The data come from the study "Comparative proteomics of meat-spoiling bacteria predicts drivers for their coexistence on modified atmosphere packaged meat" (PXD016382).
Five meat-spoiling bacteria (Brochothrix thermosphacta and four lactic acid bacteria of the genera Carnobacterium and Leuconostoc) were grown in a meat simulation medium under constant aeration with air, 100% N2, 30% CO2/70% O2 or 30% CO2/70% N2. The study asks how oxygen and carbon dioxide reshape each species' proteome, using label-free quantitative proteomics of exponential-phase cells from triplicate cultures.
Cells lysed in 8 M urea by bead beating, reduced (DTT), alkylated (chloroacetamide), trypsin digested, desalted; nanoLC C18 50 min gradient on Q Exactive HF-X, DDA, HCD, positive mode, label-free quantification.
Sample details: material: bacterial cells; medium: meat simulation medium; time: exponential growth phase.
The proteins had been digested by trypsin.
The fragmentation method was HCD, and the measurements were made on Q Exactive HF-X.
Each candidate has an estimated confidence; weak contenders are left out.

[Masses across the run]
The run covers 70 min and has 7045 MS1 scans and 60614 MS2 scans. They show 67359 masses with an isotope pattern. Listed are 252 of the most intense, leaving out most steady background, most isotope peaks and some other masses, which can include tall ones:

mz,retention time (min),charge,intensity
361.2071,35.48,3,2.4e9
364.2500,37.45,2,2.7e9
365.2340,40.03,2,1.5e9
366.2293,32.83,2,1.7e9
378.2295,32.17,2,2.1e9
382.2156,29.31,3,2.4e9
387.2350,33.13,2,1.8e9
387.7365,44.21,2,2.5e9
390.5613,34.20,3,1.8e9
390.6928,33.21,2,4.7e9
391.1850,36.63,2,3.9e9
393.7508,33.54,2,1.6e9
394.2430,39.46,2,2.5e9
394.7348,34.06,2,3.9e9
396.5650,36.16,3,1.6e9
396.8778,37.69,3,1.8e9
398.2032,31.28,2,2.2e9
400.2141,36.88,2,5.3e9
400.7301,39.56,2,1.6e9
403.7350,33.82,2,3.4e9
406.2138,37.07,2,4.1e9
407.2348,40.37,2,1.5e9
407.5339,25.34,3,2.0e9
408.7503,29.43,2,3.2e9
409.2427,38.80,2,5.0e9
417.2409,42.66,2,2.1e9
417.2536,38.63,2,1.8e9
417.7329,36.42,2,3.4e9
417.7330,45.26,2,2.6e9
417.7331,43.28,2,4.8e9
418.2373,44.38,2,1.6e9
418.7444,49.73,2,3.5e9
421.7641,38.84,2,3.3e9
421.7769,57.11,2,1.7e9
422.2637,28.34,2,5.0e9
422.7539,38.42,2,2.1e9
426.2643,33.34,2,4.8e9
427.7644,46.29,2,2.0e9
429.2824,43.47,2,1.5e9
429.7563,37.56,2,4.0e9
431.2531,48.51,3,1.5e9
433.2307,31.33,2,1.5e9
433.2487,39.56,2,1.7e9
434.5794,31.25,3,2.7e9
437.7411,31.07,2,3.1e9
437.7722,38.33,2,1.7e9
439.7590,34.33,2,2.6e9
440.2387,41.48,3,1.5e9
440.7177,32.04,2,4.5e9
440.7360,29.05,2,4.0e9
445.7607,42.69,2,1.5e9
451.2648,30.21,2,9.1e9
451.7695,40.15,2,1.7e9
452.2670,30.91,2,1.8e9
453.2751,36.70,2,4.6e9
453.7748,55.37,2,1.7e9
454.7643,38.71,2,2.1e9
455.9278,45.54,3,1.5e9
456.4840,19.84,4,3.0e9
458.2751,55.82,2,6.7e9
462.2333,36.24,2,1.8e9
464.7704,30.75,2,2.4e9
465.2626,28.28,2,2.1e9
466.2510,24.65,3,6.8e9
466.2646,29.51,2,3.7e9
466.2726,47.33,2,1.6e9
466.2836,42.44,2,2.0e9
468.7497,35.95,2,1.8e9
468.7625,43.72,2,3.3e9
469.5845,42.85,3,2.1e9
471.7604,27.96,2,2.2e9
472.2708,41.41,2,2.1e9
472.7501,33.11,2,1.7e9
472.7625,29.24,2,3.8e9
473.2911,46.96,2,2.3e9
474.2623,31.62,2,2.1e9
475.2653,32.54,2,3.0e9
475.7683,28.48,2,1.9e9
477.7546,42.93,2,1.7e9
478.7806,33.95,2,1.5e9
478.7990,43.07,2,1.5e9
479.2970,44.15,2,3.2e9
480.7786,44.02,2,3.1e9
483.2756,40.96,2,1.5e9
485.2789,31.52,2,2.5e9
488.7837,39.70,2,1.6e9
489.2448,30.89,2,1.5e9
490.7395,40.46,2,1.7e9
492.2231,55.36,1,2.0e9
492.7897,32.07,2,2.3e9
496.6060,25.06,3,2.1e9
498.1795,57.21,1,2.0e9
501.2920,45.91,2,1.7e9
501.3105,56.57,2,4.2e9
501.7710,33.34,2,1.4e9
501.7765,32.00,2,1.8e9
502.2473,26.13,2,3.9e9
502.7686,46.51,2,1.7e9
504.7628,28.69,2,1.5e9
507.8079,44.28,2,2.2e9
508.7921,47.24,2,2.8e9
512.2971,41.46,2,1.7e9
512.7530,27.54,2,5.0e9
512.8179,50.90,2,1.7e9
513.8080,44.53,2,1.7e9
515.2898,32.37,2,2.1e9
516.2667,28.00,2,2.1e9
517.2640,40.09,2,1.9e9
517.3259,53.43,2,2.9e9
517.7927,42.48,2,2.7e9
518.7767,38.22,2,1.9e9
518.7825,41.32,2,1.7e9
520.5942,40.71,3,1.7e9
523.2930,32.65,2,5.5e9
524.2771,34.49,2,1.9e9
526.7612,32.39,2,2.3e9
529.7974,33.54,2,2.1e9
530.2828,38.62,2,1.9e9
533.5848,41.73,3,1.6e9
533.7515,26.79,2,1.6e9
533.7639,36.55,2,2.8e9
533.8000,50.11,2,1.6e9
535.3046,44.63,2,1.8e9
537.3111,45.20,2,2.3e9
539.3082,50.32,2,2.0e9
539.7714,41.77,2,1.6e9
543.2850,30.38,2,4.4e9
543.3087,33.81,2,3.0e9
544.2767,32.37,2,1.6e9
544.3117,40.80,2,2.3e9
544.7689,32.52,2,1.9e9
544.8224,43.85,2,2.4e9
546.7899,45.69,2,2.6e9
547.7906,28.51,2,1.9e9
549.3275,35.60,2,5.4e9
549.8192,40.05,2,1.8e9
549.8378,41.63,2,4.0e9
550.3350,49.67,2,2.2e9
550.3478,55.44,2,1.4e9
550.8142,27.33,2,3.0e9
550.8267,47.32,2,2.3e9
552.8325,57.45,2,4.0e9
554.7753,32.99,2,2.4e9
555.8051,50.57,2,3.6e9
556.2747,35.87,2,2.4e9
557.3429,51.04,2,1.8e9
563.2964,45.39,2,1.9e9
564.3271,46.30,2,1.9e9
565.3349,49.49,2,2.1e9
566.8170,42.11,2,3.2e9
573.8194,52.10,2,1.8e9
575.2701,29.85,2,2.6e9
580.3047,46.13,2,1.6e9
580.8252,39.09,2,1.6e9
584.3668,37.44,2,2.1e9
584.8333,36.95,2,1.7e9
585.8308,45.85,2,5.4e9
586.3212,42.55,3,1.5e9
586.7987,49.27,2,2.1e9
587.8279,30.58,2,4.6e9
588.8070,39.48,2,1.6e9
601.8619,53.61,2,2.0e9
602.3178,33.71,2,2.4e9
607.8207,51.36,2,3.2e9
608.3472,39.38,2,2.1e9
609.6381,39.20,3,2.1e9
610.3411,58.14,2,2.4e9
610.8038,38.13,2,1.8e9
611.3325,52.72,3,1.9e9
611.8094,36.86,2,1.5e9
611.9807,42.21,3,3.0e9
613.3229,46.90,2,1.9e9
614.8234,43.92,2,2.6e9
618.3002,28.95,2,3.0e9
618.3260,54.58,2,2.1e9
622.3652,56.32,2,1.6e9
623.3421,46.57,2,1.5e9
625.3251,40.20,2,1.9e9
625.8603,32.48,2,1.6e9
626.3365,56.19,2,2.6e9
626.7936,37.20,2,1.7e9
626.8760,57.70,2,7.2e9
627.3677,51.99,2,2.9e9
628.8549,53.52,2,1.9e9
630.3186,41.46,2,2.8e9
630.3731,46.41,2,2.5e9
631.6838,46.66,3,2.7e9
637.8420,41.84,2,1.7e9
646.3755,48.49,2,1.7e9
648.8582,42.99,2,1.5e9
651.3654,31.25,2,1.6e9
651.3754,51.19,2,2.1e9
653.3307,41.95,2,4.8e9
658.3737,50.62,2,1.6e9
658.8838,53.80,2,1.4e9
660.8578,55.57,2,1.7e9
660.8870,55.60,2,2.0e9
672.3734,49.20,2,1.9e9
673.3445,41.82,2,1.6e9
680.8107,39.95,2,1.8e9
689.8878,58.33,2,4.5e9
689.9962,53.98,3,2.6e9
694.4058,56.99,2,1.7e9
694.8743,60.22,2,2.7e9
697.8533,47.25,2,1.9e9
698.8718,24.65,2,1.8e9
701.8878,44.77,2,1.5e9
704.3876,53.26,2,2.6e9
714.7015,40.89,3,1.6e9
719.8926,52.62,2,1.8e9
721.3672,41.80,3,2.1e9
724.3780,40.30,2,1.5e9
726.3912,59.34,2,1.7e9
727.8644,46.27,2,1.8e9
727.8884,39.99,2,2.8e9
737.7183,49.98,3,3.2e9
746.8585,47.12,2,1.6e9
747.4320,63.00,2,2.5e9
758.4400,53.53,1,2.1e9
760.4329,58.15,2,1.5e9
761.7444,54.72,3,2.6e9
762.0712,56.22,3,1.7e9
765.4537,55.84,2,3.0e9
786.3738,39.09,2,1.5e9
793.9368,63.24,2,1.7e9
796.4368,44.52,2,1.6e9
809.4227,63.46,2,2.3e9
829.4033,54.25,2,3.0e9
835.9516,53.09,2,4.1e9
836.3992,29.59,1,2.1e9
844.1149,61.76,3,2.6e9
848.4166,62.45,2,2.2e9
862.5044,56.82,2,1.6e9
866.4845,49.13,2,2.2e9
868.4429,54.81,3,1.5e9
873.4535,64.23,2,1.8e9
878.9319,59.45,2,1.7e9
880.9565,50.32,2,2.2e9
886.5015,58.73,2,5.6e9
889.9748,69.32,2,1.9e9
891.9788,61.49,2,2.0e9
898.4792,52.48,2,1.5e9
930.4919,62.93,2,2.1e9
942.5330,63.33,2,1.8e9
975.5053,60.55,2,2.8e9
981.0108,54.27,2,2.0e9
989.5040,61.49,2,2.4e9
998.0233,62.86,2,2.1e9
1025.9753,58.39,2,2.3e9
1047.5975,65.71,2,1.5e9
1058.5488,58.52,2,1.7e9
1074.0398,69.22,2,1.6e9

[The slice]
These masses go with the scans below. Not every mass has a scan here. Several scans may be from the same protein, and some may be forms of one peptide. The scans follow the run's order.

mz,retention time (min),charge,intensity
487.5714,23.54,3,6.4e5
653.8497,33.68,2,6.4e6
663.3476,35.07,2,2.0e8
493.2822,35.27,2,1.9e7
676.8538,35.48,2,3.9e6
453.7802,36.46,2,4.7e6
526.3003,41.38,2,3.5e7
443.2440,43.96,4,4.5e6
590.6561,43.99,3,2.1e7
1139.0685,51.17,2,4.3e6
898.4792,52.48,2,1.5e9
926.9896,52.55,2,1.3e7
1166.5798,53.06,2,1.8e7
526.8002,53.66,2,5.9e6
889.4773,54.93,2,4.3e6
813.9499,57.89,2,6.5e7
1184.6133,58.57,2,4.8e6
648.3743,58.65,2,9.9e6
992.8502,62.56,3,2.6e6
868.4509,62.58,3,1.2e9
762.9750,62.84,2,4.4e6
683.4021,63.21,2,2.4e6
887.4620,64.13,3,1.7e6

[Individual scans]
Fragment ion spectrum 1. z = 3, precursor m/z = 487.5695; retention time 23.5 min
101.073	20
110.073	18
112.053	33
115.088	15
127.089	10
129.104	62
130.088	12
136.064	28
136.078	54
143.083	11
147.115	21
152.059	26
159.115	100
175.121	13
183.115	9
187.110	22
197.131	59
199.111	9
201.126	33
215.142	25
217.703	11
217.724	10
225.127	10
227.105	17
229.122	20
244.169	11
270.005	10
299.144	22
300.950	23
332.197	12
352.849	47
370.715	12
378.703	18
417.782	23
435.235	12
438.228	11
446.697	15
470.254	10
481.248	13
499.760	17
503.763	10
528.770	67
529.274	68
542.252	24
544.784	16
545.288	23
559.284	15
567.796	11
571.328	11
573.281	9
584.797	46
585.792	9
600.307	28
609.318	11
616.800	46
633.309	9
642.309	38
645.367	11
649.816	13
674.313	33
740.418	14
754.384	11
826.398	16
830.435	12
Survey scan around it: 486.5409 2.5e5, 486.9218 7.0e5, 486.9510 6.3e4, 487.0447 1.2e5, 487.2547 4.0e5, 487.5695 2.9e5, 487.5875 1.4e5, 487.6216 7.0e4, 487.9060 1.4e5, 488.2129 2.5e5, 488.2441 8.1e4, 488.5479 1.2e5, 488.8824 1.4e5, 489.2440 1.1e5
Peaks accounted for: y1 at 175.121, y3^2 at 187.110, y6 at 740.418, y6^2 at 370.715, y7^2 at 435.235, y8^2 at 499.760, y9^2 at 573.281, y10^2 at 616.800, y11^2 at 674.313, b2 at 229.122, y10-CH4SO^2 at 584.797, y11-CH4SO^2 at 642.309, a2 at 201.126
What it could be:
1) LDSM[Oxidation]EENPRPTR | 99%
Source protein: Pyruvate kinase (pyk, A0A9Q3SY73)

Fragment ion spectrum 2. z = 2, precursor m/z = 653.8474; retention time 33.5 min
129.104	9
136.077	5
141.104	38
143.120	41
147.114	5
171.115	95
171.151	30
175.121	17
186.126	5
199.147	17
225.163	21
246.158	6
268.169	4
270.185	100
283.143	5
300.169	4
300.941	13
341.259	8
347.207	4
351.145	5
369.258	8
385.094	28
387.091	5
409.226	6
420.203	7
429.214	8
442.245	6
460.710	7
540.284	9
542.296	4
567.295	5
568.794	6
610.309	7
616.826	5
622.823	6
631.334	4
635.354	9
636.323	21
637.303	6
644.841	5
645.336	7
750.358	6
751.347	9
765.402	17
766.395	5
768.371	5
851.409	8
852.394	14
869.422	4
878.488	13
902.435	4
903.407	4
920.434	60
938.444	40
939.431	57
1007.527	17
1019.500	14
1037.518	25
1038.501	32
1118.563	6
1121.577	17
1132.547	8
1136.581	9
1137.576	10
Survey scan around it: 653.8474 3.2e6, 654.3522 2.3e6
Peaks accounted for: nothing assigned
What it could be: no reliable match

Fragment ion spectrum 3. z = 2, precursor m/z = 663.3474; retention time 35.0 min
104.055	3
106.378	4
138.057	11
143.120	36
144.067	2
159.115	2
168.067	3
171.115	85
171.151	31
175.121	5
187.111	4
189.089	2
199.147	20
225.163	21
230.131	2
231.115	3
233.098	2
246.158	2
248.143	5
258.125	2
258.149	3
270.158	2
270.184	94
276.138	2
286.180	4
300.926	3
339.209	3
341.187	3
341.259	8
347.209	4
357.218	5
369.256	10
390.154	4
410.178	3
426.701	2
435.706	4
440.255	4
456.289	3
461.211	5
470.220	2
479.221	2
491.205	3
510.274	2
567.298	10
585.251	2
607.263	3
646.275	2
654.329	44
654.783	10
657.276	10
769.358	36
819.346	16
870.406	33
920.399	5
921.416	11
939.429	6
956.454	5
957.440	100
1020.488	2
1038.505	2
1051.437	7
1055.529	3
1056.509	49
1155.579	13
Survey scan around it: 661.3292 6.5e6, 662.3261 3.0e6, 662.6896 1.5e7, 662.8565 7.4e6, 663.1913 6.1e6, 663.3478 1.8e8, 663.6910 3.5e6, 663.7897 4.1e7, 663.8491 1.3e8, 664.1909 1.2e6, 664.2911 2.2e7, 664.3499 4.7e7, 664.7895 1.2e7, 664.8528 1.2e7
Peaks accounted for: y1 at 175.121, y2 at 246.158, y3 at 347.209, y4 at 510.274, y5 at 567.298, y6 at 654.329, y7 at 769.358, y8 at 870.406, y8^2 at 435.706, y9 at 957.440, y9^2 at 479.221, y10 at 1056.509, y11 at 1155.579, b2 at 171.115, b3 at 270.184, b4 at 369.256, b5 at 456.289, y8-H2O^2 at 426.701, y9-H2O at 939.429, y9-H2O^2 at 470.220, y10-H2O at 1038.505, a2 at 143.120, a4 at 341.259, VS-CO internal at 159.115, VV-CO internal at 171.151, VS internal at 187.111, ST internal at 189.089, VV internal at 199.147, VVS internal at 286.180
What it could be:
1) AVVVSTN[Deamidated]SGYTAR | 99%
Source protein: Pyruvate kinase (pyk, A0A9Q3SY73)

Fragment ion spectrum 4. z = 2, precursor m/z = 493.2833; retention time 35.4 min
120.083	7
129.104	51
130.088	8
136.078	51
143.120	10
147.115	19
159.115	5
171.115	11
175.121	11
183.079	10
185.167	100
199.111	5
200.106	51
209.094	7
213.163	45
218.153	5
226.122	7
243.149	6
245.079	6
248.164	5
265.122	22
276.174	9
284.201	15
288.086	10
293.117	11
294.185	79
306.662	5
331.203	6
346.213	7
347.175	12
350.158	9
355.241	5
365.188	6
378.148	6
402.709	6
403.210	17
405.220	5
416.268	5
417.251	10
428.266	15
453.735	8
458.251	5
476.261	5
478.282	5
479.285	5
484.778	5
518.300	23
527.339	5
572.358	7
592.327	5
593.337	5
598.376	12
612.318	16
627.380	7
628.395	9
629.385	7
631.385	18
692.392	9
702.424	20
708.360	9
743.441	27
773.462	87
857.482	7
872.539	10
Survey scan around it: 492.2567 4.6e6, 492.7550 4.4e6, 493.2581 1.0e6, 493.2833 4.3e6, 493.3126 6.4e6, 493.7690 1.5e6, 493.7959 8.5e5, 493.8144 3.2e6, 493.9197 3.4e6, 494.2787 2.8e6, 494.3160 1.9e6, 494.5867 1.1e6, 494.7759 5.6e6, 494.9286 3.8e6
Peaks accounted for: nothing assigned
What it could be: no peptide assigned

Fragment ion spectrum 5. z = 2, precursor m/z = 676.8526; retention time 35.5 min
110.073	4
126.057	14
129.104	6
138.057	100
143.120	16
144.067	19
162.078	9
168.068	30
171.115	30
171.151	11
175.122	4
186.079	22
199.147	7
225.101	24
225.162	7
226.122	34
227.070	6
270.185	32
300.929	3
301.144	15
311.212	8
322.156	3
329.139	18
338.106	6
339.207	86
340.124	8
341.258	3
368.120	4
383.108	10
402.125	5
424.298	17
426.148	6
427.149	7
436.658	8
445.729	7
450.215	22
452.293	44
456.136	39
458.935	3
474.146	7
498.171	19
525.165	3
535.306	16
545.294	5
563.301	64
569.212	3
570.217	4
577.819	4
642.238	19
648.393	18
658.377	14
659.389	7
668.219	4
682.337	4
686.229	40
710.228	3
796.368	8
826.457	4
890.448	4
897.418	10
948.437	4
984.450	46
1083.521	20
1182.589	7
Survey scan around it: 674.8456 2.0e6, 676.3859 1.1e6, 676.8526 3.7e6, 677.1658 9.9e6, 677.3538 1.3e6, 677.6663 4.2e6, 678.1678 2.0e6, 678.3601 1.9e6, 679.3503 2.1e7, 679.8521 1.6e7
Against scan 3, the neutral mass is about 27.01 Da heavier. Recurring here: scan 3's b2, b3 and y1. Moved by the same mass: that scan's y7 to 796.368, y8 to 897.418, y9 to 984.450, y10 to 1083.521, y11 to 1182.589.
Peaks accounted for: y1 at 175.122, y7 at 796.368, y8 at 897.418, y9 at 984.450, y10 at 1083.521, y11 at 1182.589, b2 at 171.115, b3 at 270.185, a2 at 143.120
What it could be:
1) AVVVSTNS[Formyl]GYTAR | 60%
2) AVVVSTNSGYT[Formyl]AR | 20%
The fragments leave the site open.
Source protein: Pyruvate kinase (pyk, A0A9Q3SY73)

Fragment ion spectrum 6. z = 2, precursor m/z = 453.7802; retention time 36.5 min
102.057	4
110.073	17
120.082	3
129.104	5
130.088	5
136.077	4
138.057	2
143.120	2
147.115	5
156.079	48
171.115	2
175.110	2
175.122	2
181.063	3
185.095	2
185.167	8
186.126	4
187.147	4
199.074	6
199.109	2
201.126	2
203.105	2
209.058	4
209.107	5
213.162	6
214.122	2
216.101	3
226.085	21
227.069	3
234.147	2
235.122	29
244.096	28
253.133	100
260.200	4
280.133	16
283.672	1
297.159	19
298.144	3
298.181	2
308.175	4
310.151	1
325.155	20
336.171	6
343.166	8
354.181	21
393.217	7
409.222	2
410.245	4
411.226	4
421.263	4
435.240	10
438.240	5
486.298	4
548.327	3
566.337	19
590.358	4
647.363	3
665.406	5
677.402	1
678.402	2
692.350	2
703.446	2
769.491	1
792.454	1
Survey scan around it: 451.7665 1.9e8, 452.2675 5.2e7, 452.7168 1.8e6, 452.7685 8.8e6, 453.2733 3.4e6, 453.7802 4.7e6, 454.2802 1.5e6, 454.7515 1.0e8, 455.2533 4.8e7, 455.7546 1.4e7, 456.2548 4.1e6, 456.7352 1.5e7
Peaks accounted for: y1 at 147.115, y2 at 260.200, y4 at 486.298, y7 at 769.491, b2 at 209.107, b3 at 308.175, b4 at 421.263, b6 at 647.363, y1-H2O at 129.104, y1-NH3 at 130.088, Imm-E at 102.057, Imm-H at 110.073
What it could be:
1) HAVIPEIK | 90%
Source protein: a variant or close relative of GNAT family N-acetyltransferase (KII88_03975, A0AB35FYE8)

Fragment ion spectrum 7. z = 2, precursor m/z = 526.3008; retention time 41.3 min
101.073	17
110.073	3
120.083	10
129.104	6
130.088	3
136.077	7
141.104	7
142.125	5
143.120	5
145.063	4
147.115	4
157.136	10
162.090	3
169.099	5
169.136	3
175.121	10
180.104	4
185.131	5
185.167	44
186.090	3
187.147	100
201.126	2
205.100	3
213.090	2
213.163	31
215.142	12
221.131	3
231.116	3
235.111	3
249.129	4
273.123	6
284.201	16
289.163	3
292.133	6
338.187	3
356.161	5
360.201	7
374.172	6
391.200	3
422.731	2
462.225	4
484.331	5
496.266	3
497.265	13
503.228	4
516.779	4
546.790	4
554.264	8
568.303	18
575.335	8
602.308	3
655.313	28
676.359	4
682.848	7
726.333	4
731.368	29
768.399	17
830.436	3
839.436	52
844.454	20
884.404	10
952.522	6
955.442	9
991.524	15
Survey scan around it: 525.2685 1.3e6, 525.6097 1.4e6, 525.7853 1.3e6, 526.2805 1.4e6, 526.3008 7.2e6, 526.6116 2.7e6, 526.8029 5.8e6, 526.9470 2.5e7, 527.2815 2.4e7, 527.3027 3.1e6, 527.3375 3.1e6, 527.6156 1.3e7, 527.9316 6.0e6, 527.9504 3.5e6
Peaks accounted for: y1 at 175.121, y3 at 391.200, y4 at 554.264, y5 at 655.313, y6 at 768.399, y7 at 839.436, y8 at 952.522, b2 at 213.163, b3 at 284.201, y3-NH3 at 374.172, a2 at 185.167, Imm-Y at 136.077
What it could be:
1) VLAITYSER | 99%
Source protein: Pyruvate kinase (pyk, A0A9Q3SY73)

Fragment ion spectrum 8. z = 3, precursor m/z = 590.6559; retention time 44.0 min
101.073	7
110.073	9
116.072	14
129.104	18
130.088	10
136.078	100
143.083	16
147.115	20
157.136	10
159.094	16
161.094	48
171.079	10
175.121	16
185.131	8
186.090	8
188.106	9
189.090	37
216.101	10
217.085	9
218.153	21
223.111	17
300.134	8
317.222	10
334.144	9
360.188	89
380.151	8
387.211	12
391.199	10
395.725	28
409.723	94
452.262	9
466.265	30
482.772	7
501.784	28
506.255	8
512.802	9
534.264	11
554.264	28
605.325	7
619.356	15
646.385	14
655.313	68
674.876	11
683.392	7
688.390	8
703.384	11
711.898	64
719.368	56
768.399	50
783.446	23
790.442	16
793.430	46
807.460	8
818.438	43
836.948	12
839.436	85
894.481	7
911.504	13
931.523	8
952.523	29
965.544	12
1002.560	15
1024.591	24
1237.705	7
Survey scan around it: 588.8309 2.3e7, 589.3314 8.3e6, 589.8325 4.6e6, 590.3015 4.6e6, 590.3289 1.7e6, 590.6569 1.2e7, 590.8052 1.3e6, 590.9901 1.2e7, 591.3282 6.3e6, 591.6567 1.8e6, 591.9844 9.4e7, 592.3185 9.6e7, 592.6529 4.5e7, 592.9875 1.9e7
Against scan 7, this peptide measures about 718.36 Da heavier. Recurring here: scan 7's y1, y3, y4, y5, y6, y7 and y8. Shifted by that mass: that scan's b2 to 931.523 (b8 here), b3 to 1002.560 (b9 here).
Peaks accounted for: y1 at 175.121, y3 at 391.199, y4 at 554.264, y5 at 655.313, y6 at 768.399, y7 at 839.436, y8 at 952.523, b4 at 506.255, b5 at 605.325, b6 at 719.368, b6^2 at 360.188, b7 at 818.438, b7^2 at 409.723, b8 at 931.523, b8^2 at 466.265, b9 at 1002.560, b9^2 at 501.784, a7 at 790.442, LA-CO internal at 157.136, LA internal at 185.131, SE-CO internal at 189.090, SE internal at 217.085, YSE internal at 380.151, Imm-H at 110.073, Imm-Y at 136.078
What it could be:
1) HRPDVNVLAITYSER | 99%
Source protein: Pyruvate kinase (pyk, A0A9Q3SY73)

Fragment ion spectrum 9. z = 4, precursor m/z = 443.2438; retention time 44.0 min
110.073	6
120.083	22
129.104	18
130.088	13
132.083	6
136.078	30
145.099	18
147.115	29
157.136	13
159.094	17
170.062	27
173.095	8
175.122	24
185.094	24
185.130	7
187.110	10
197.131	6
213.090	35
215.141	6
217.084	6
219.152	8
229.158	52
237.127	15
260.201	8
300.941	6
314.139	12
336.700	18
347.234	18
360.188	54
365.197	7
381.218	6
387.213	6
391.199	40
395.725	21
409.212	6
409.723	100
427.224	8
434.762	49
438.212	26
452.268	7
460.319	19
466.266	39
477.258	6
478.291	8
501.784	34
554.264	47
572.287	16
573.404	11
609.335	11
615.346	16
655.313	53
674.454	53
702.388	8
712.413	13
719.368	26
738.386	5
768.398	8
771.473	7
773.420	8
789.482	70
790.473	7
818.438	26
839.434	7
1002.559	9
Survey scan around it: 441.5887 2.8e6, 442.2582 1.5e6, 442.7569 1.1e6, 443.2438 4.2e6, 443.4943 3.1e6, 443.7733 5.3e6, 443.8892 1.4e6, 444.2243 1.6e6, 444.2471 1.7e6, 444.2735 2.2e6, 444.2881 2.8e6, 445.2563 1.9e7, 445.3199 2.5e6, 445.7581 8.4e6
The same neutral mass as scan 8, at another charge and at about the same time. Shared peaks include scan 8's b9, b9^2, y1, y3, y4, y5, y6 and y7.
Peaks accounted for: y1 at 175.122, y3 at 391.199, y4 at 554.264, y5 at 655.313, y6 at 768.398, y7 at 839.434, b6 at 719.368, b6^2 at 360.188, b7 at 818.438, b7^2 at 409.723, b8^2 at 466.266, b9 at 1002.559, b9^2 at 501.784, b3-H2O^2 at 187.110, Imm-H at 110.073, Imm-Y at 136.078
What it could be:
1) HRPDVNVLAITYSER | 99%
Source protein: Pyruvate kinase (pyk, A0A9Q3SY73)

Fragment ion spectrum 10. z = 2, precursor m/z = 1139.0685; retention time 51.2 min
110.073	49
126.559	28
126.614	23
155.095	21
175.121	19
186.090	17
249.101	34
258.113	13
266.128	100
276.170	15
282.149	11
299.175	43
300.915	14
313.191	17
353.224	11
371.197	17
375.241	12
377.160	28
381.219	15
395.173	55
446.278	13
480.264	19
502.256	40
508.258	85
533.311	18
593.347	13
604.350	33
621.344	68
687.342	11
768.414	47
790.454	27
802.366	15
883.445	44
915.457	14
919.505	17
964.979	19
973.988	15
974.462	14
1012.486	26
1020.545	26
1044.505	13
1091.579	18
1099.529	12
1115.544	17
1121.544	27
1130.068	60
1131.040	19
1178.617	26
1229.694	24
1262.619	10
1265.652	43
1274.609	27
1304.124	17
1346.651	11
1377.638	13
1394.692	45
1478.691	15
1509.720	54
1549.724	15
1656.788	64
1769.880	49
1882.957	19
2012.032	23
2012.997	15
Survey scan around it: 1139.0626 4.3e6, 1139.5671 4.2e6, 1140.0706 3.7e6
Peaks accounted for: y1 at 175.121, y2 at 276.170, y3 at 375.241, y4 at 446.278, y5 at 533.311, y6 at 604.350, y8 at 790.454, y10 at 1020.545, y11 at 1091.579, y12 at 1178.617, y13 at 1265.652, y14 at 1394.692, y15 at 1509.720, y16 at 1656.788, y17 at 1769.880, y18 at 1882.957, b2 at 266.128, b3 at 395.173, b4 at 508.258, b5 at 621.344, b6 at 768.414, b7 at 883.445, b8 at 1012.486, b9 at 1099.529, b2-NH3 at 249.101, b3-H2O at 377.160, a4 at 480.264, a5 at 593.347, precursor-H2O^2 at 1130.068, QE internal at 258.113, QEI internal at 371.197, Imm-H at 110.073
What it could be:
1) HQEILFDESSATESVASAVTR | 99%
Source protein: Pyruvate kinase (pyk, A0A9Q3SY73)

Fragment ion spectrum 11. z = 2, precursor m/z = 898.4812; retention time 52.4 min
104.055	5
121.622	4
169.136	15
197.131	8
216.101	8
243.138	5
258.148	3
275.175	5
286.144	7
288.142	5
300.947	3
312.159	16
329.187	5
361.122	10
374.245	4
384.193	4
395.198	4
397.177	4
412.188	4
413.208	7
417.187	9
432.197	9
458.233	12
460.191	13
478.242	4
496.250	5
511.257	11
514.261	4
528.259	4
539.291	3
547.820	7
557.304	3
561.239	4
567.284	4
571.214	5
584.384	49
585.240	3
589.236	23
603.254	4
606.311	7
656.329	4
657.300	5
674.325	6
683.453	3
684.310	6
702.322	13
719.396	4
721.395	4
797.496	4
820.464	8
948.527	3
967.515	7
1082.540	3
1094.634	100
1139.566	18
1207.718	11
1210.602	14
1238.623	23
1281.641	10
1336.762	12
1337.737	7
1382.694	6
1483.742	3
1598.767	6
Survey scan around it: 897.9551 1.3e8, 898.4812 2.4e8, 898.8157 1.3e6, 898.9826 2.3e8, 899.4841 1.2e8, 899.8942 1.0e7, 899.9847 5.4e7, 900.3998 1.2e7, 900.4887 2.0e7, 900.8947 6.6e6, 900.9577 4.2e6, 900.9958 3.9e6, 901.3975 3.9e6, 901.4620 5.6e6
Peaks accounted for: y2 at 275.175, y3 at 374.245, y5 at 584.384, y6 at 683.453, y7 at 797.496, y10 at 1094.634, y10^2 at 547.820, y11 at 1207.718, y12 at 1336.762, b4 at 361.122, b5 at 460.191, b6 at 589.236, b7 at 702.322, y2-NH3 at 258.148, b7-H2O at 684.310, a5 at 432.197, a6 at 561.239, a7 at 674.325, VP-CO internal at 169.136, VP internal at 197.131, EI internal at 243.138, GVE internal at 286.144, MGV internal at 288.142, PAEN internal at 412.188, MGVE internal at 417.187, PAENV internal at 511.257, Imm-M at 104.055
What it could be:
1) GDMGVEIPAENVPLVQK | 99%
Source protein: Pyruvate kinase (pyk, A0A9Q3SY73)

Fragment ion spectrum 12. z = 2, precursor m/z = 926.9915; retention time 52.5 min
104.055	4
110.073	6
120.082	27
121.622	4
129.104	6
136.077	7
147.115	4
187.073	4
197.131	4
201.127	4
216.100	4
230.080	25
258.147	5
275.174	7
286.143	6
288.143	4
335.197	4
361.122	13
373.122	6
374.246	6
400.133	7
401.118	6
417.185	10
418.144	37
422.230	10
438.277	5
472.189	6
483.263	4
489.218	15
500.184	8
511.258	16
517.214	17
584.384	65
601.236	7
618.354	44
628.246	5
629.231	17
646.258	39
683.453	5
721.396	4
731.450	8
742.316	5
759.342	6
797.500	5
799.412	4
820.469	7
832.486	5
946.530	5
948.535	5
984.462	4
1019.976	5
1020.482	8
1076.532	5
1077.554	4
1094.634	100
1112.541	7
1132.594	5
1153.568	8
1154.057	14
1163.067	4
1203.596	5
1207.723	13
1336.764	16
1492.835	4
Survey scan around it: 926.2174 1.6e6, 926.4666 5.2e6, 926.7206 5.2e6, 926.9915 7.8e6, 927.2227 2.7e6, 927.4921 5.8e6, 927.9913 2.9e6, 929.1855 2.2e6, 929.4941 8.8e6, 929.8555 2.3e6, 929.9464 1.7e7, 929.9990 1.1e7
Peaks accounted for: y1 at 147.115, y2 at 275.174, y3 at 374.246, y5 at 584.384, y6 at 683.453, y7 at 797.500, y10 at 1094.634, y11 at 1207.723, y12 at 1336.764, b2 at 230.080, b3 at 361.122, b4 at 418.144, b5 at 517.214, b6 at 646.258, b7 at 759.342, y1-H2O at 129.104, y2-NH3 at 258.147, b4-H2O at 400.133, b6-H2O at 628.246, a5 at 489.218, VP internal at 197.131, GVE internal at 286.143, MGV internal at 288.143, MGVE internal at 417.185, PLVQ internal at 438.277, PAENV internal at 511.258, Imm-M at 104.055
What it could be:
1) GD[Carbamidomethyl]MGVEIPAENVPLVQK | 40%
2) [Carbamidomethyl]-GDMGVEIPAENVPLVQK | 25%
The fragments leave the site open.
Source protein: Pyruvate kinase (pyk, A0A9Q3SY73), if the peptide is right

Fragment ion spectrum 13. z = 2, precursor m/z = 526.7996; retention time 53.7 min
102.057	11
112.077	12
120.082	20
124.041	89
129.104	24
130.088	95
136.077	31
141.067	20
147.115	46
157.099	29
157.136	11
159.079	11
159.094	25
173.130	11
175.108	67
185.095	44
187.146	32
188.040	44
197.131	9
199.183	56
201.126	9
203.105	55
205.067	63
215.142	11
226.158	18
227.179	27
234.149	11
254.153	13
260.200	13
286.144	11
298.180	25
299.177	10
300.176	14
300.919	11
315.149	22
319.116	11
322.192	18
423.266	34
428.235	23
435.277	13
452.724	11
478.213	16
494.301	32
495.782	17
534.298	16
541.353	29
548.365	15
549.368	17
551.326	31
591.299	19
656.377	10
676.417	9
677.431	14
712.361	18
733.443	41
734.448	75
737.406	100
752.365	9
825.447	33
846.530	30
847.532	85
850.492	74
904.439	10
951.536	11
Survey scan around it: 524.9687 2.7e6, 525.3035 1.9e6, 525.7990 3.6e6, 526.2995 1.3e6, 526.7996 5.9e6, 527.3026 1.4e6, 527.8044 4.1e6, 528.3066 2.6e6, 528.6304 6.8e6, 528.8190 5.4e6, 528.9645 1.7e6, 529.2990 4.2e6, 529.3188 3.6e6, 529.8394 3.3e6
Peaks accounted for: y1 at 147.115, y2 at 260.200, y3 at 423.266, y4 at 551.326, y5 at 737.406, y6 at 850.492, y7 at 951.536, b2 at 203.105, y1-H2O at 129.104, y1-NH3 at 130.088, y4-NH3 at 534.298, b2-H2O at 185.095, b3-H2O at 298.180, a2 at 175.108, LWQ internal at 428.235, WQY internal at 478.213, LWQY internal at 591.299, Imm-Y at 136.077, Imm-W at 159.094
What it could be:
1) TTLWQYIK | 99%
Source protein: GNAT family N-acetyltransferase (KII88_03975, A0AB35FYE8)
Probably mixed in: GM[Oxidation]LGQLLFR [z=2] - b2 at 205.067, y2 at 322.192, y3 at 435.277, y4 at 548.365, y6 at 733.443, y7 at 846.530

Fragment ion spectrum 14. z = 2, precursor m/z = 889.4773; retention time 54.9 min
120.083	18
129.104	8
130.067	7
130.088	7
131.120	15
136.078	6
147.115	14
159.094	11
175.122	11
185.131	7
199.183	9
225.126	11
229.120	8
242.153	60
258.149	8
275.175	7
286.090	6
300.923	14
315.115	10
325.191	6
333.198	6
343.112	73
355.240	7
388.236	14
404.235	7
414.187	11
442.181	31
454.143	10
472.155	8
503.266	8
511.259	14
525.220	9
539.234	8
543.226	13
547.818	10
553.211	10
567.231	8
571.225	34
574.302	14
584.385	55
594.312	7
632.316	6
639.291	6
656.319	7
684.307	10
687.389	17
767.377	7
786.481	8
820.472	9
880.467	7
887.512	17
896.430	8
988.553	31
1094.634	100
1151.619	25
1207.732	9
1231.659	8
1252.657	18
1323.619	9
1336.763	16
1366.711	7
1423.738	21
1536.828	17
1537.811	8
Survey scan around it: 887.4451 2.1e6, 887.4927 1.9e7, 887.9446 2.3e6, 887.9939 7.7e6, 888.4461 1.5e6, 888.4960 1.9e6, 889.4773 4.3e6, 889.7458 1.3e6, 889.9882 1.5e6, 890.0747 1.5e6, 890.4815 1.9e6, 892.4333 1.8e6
Relative to scan 11, the neutral mass is about 18.01 Da lighter. Recurring here: that scan's y2, y5, y10, y10^2 and y12. Moved by the same mass: scan 11's b4 to 343.112, b5 to 442.181, b6 to 571.225, b7 to 684.307.
Peaks accounted for: y1 at 147.115, y2 at 275.175, y5 at 584.385, y10 at 1094.634, y10^2 at 547.818, y12 at 1336.763, b3 at 286.090, b4 at 343.112, b5 at 442.181, b6 at 571.225, b7 at 684.307, y1-H2O at 129.104, y1-NH3 at 130.088, y2-NH3 at 258.149, b6-H2O at 553.211, a4 at 315.115, a5 at 414.187, a7 at 656.319, precursor-H2O^2 at 880.467, PAENV internal at 511.259
What it could be:
1) GD[Dehydrated]MGVEIPAENVPLVQK | 85%
Source protein: Pyruvate kinase (pyk, A0A9Q3SY73)

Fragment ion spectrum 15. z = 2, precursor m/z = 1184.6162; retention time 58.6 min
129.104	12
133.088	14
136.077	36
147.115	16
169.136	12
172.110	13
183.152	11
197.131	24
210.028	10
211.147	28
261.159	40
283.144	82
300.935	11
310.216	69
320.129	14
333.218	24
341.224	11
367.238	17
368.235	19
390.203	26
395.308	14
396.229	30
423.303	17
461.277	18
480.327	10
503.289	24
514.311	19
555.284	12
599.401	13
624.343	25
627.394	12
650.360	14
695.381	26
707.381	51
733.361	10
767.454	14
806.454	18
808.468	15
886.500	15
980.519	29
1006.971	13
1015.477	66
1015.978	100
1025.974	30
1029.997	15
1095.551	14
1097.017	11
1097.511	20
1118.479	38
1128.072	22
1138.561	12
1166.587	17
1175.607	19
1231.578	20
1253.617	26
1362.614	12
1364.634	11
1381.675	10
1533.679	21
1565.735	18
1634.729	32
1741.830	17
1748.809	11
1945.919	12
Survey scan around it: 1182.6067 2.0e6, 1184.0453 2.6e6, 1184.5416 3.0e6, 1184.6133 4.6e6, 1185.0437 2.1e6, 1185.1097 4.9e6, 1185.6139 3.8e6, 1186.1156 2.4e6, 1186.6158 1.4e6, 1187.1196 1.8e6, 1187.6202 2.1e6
Peaks accounted for: nothing assigned
What it could be: no reliable match

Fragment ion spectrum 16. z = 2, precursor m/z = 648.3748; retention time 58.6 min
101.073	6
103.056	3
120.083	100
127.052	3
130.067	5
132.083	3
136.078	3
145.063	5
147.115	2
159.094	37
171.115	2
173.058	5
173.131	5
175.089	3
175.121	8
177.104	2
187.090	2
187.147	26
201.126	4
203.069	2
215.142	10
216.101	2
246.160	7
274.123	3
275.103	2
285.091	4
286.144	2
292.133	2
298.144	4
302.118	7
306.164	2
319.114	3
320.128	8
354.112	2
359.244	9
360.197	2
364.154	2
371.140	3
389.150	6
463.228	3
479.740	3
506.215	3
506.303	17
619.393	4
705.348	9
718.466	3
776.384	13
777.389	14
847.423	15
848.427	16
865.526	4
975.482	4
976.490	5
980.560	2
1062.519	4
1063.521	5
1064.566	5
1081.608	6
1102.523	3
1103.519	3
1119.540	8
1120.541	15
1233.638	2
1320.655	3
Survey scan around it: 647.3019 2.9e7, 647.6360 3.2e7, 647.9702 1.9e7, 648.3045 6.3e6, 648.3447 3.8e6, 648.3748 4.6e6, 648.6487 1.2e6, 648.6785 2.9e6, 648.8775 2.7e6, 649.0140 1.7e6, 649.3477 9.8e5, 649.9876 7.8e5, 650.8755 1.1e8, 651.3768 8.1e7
Peaks accounted for: y1 at 147.115, y4 at 506.303, y5 at 619.393, y6 at 718.466, y7 at 865.526, y8 at 980.560, y9 at 1081.608, b2 at 215.142, a2 at 187.147, PYV internal at 360.197, TDF internal at 364.154, TDFV internal at 463.228, Imm-F at 120.083, Imm-Y at 136.078
What it could be:
1) TLTDFVIPYVK | 99%
Source protein: GNAT family N-acetyltransferase (KII88_03975, A0AB35FYE8)

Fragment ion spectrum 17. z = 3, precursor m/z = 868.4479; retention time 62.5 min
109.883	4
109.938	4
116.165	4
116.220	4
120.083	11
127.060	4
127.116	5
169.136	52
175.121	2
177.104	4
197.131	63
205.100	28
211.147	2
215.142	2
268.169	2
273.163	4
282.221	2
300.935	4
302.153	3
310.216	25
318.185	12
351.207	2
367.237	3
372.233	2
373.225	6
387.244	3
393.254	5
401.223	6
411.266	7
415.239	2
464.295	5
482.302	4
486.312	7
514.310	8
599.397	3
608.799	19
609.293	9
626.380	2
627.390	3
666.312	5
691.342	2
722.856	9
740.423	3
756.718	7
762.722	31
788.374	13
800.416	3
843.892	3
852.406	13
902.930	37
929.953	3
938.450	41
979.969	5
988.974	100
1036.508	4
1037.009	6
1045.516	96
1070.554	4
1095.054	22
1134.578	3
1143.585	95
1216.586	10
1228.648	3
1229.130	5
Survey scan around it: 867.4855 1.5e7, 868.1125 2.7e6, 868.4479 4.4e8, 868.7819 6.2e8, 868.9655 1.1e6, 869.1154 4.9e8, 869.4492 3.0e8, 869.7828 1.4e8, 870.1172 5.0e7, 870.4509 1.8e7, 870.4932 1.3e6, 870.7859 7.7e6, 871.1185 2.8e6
Peaks accounted for: y1 at 175.121, y3 at 373.225, y5 at 626.380, y6 at 740.423, y10 at 1216.586, y10^2 at 608.799, y11^2 at 666.312, y12^2 at 722.856, y13^2 at 788.374, y14^2 at 852.406, y15^2 at 902.930, y16^2 at 938.450, y17^2 at 988.974, y18^2 at 1045.516, y19^2 at 1095.054, y20^2 at 1143.585, y20^3 at 762.722, y21^3 at 800.416, b2 at 205.100, b3 at 318.185, b4 at 415.239, b5 at 514.310, b6 at 627.390, y14-NH3^2 at 843.892, y17-H2O^2 at 979.969, y18-H2O^2 at 1036.508, y18-NH3^2 at 1037.009, y20-H2O^2 at 1134.578, a2 at 177.104, a4 at 387.244, a5 at 486.312, a6 at 599.397, PV-CO internal at 169.136, PV internal at 197.131, LP internal at 211.147, IT internal at 215.142, GLP internal at 268.169, LPV internal at 310.216, GLPV internal at 367.237, PVIT internal at 411.266, PVITA internal at 482.302, Imm-F at 120.083
What it could be:
1) FGLPVITATQMLDSMEENPRPTR | 99%
Source protein: Pyruvate kinase (pyk, A0A9Q3SY73)

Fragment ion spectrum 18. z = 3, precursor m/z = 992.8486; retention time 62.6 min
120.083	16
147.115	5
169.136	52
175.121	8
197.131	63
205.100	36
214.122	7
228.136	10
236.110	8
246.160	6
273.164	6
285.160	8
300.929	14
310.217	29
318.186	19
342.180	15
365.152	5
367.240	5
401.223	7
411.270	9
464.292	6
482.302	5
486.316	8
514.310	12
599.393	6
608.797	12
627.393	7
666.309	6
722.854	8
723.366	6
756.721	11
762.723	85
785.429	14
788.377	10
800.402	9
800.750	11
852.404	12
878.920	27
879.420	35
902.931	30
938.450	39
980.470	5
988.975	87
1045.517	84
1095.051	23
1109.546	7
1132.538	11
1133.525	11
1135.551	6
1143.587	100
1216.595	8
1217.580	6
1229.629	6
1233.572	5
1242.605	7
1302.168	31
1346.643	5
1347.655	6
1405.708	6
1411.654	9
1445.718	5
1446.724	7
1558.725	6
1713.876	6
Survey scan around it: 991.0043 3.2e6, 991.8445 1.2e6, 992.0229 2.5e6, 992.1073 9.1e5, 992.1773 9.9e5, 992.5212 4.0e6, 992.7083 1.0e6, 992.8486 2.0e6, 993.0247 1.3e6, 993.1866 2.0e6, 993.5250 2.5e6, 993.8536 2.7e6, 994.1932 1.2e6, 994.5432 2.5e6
Compared with scan 17, this peptide measures about 373.20 Da heavier. Shared peaks include that scan's y13^2, y14^2, y15^2, y16^2, y17^2, y18^2, y19^2 and y20^2.
Peaks accounted for: y1 at 175.121, y10 at 1216.595, y10^2 at 608.797, y11^2 at 666.309, y12^2 at 722.854, y13^2 at 788.377, y14^2 at 852.404, y15^2 at 902.931, y16^2 at 938.450, y17^2 at 988.975, y18^2 at 1045.517, y19^2 at 1095.051, y20^2 at 1143.587, y23^2 at 1302.168, y13-NH3 at 1558.725, y17-NH3^2 at 980.470, PV-CO internal at 169.136, PV internal at 197.131, FG internal at 205.100, LPV internal at 310.217, FGL internal at 318.186, GLPV internal at 367.240, PVITA internal at 482.302, Imm-F at 120.083
What it could be:
1) MNKFGLPVITATQMLDSMEENPRPTR | 90%
Source protein: Pyruvate kinase (pyk, A0A9Q3SY73)

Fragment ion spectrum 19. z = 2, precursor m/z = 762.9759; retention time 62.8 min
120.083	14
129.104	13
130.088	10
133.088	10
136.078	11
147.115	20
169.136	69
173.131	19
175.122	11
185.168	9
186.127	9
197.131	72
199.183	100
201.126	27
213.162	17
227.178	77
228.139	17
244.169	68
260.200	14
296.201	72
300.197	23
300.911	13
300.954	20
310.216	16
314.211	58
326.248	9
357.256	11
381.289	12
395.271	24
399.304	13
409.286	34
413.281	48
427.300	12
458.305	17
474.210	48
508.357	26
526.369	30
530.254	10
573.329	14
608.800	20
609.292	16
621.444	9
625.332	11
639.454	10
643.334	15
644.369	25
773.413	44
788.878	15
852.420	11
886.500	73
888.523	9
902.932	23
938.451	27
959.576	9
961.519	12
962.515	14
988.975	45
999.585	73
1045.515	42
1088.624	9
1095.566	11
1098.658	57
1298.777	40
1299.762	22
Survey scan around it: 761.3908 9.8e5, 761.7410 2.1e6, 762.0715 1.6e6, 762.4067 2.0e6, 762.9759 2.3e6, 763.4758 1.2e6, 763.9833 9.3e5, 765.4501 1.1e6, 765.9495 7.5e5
Peaks accounted for: y1 at 147.115, y2 at 244.169, y3 at 357.256, y4 at 458.305, y5 at 573.329, y6 at 644.369, y7 at 773.413, y8 at 886.500, y9 at 999.585, y10 at 1098.658, y12 at 1298.777, b2 at 227.178, b3 at 314.211, b4 at 427.300, b5 at 526.369, b6 at 639.454, y1-H2O at 129.104, y1-NH3 at 130.088, b3-H2O at 296.201, b4-H2O at 409.286, b5-H2O at 508.357, b6-H2O at 621.444, a2 at 199.183, a4 at 399.304, LS-CO internal at 173.131, IV-CO internal at 185.168, LS internal at 201.126, IV internal at 213.162, SIV internal at 300.197, IVI internal at 326.248, LSIV internal at 413.281
What it could be:
1) ILSIVILEADTLPK | 99%
Source protein: GNAT family N-acetyltransferase (KII88_03975, A0AB35FYE8)

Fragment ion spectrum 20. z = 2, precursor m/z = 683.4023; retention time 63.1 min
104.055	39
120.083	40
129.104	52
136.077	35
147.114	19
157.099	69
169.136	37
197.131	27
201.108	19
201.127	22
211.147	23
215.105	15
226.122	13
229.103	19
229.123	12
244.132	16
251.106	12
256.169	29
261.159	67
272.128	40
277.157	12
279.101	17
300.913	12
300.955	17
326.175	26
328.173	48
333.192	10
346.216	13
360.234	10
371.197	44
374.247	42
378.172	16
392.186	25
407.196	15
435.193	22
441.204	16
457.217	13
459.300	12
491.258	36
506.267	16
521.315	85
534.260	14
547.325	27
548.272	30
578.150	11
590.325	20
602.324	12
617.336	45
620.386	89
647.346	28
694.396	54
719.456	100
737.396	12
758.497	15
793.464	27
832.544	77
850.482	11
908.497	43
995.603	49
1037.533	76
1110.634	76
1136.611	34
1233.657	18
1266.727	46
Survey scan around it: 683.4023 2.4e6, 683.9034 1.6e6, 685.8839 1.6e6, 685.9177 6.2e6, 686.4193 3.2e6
Peaks accounted for: nothing assigned
What it could be: no confident match

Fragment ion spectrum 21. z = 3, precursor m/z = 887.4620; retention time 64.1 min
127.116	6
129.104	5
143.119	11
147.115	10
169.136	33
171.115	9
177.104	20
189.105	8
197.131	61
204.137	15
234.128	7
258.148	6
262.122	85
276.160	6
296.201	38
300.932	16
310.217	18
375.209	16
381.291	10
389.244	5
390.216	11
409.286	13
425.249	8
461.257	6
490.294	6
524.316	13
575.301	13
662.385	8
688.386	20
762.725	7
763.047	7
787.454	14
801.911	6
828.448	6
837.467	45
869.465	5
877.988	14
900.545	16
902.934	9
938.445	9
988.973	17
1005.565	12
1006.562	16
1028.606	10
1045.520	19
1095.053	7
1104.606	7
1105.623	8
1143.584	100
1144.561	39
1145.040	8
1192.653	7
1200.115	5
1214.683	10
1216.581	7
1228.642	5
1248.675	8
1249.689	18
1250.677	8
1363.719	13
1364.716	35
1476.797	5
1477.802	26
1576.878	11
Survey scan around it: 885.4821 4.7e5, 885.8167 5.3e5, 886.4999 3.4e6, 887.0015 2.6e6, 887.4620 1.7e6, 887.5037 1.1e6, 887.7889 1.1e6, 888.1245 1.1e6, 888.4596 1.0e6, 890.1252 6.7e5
Peaks accounted for: y7 at 869.465, y10 at 1216.581, y15^2 at 902.934, y16^2 at 938.445, y17^2 at 988.973, y18^2 at 1045.520, y19^2 at 1095.053, y20^2 at 1143.584, y20^3 at 762.725, y21^2 at 1200.115, y22^2 at 1228.642, b2 at 262.122, b3 at 375.209, b20^2 at 1144.561, a1 at 177.104, a2 at 234.128, LPV internal at 310.217
What it could be:
1) [Carbamidomethyl]-FGLPVITATQMLDSMEENPRPTR | 35%
Source protein: Pyruvate kinase (pyk, A0A9Q3SY73), if the peptide is right

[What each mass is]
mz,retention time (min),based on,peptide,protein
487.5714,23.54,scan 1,LDSM[Oxidation]EENPRPTR,pyk
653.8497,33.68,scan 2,unlabelled,-
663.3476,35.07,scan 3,AVVVSTN[Deamidated]SGYTAR,pyk
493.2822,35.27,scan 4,unlabelled,-
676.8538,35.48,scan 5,AVVVSTNS[Formyl]GYTAR (site uncertain),pyk
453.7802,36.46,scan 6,HAVIPEIK,a variant or close relative of GNAT family N-acetyltransferase (A0AB35FYE8)
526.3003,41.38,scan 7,VLAITYSER,pyk
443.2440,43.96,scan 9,HRPDVNVLAITYSER,pyk
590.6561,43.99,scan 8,HRPDVNVLAITYSER,pyk
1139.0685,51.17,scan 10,HQEILFDESSATESVASAVTR,pyk
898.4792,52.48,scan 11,GDMGVEIPAENVPLVQK,pyk
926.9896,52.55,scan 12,GD[Carbamidomethyl]MGVEIPAENVPLVQK (only a guess),"pyk, if the peptide is right"
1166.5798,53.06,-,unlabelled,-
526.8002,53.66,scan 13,TTLWQYIK,GNAT family N-acetyltransferase (A0AB35FYE8)
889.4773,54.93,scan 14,GD[Dehydrated]MGVEIPAENVPLVQK,pyk
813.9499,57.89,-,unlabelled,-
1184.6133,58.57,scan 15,unlabelled,-
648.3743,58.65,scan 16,TLTDFVIPYVK,GNAT family N-acetyltransferase (A0AB35FYE8)
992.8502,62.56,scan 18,MNKFGLPVITATQMLDSMEENPRPTR,pyk
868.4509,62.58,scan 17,FGLPVITATQMLDSMEENPRPTR,pyk
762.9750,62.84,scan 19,ILSIVILEADTLPK,GNAT family N-acetyltransferase (A0AB35FYE8)
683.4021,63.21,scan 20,unlabelled,-
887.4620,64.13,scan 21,[Carbamidomethyl]-FGLPVITATQMLDSMEENPRPTR (only a guess),"pyk, if the peptide is right"

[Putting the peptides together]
- Scans 1, 3, 5, 7, 8, 9, 10, 11, 14, 17 and 18: 8 peptides of Pyruvate kinase (pyk, A0A9Q3SY73). These scans cover residues 246-262, 268-293, 346-366, 375-387 and 392-406 of its 473 residues. Scans 12 and 21 may belong here too.
- Scans 6, 13, 16 and 19: 4 peptides of GNAT family N-acetyltransferase (KII88_03975, A0AB35FYE8) or of its close relatives.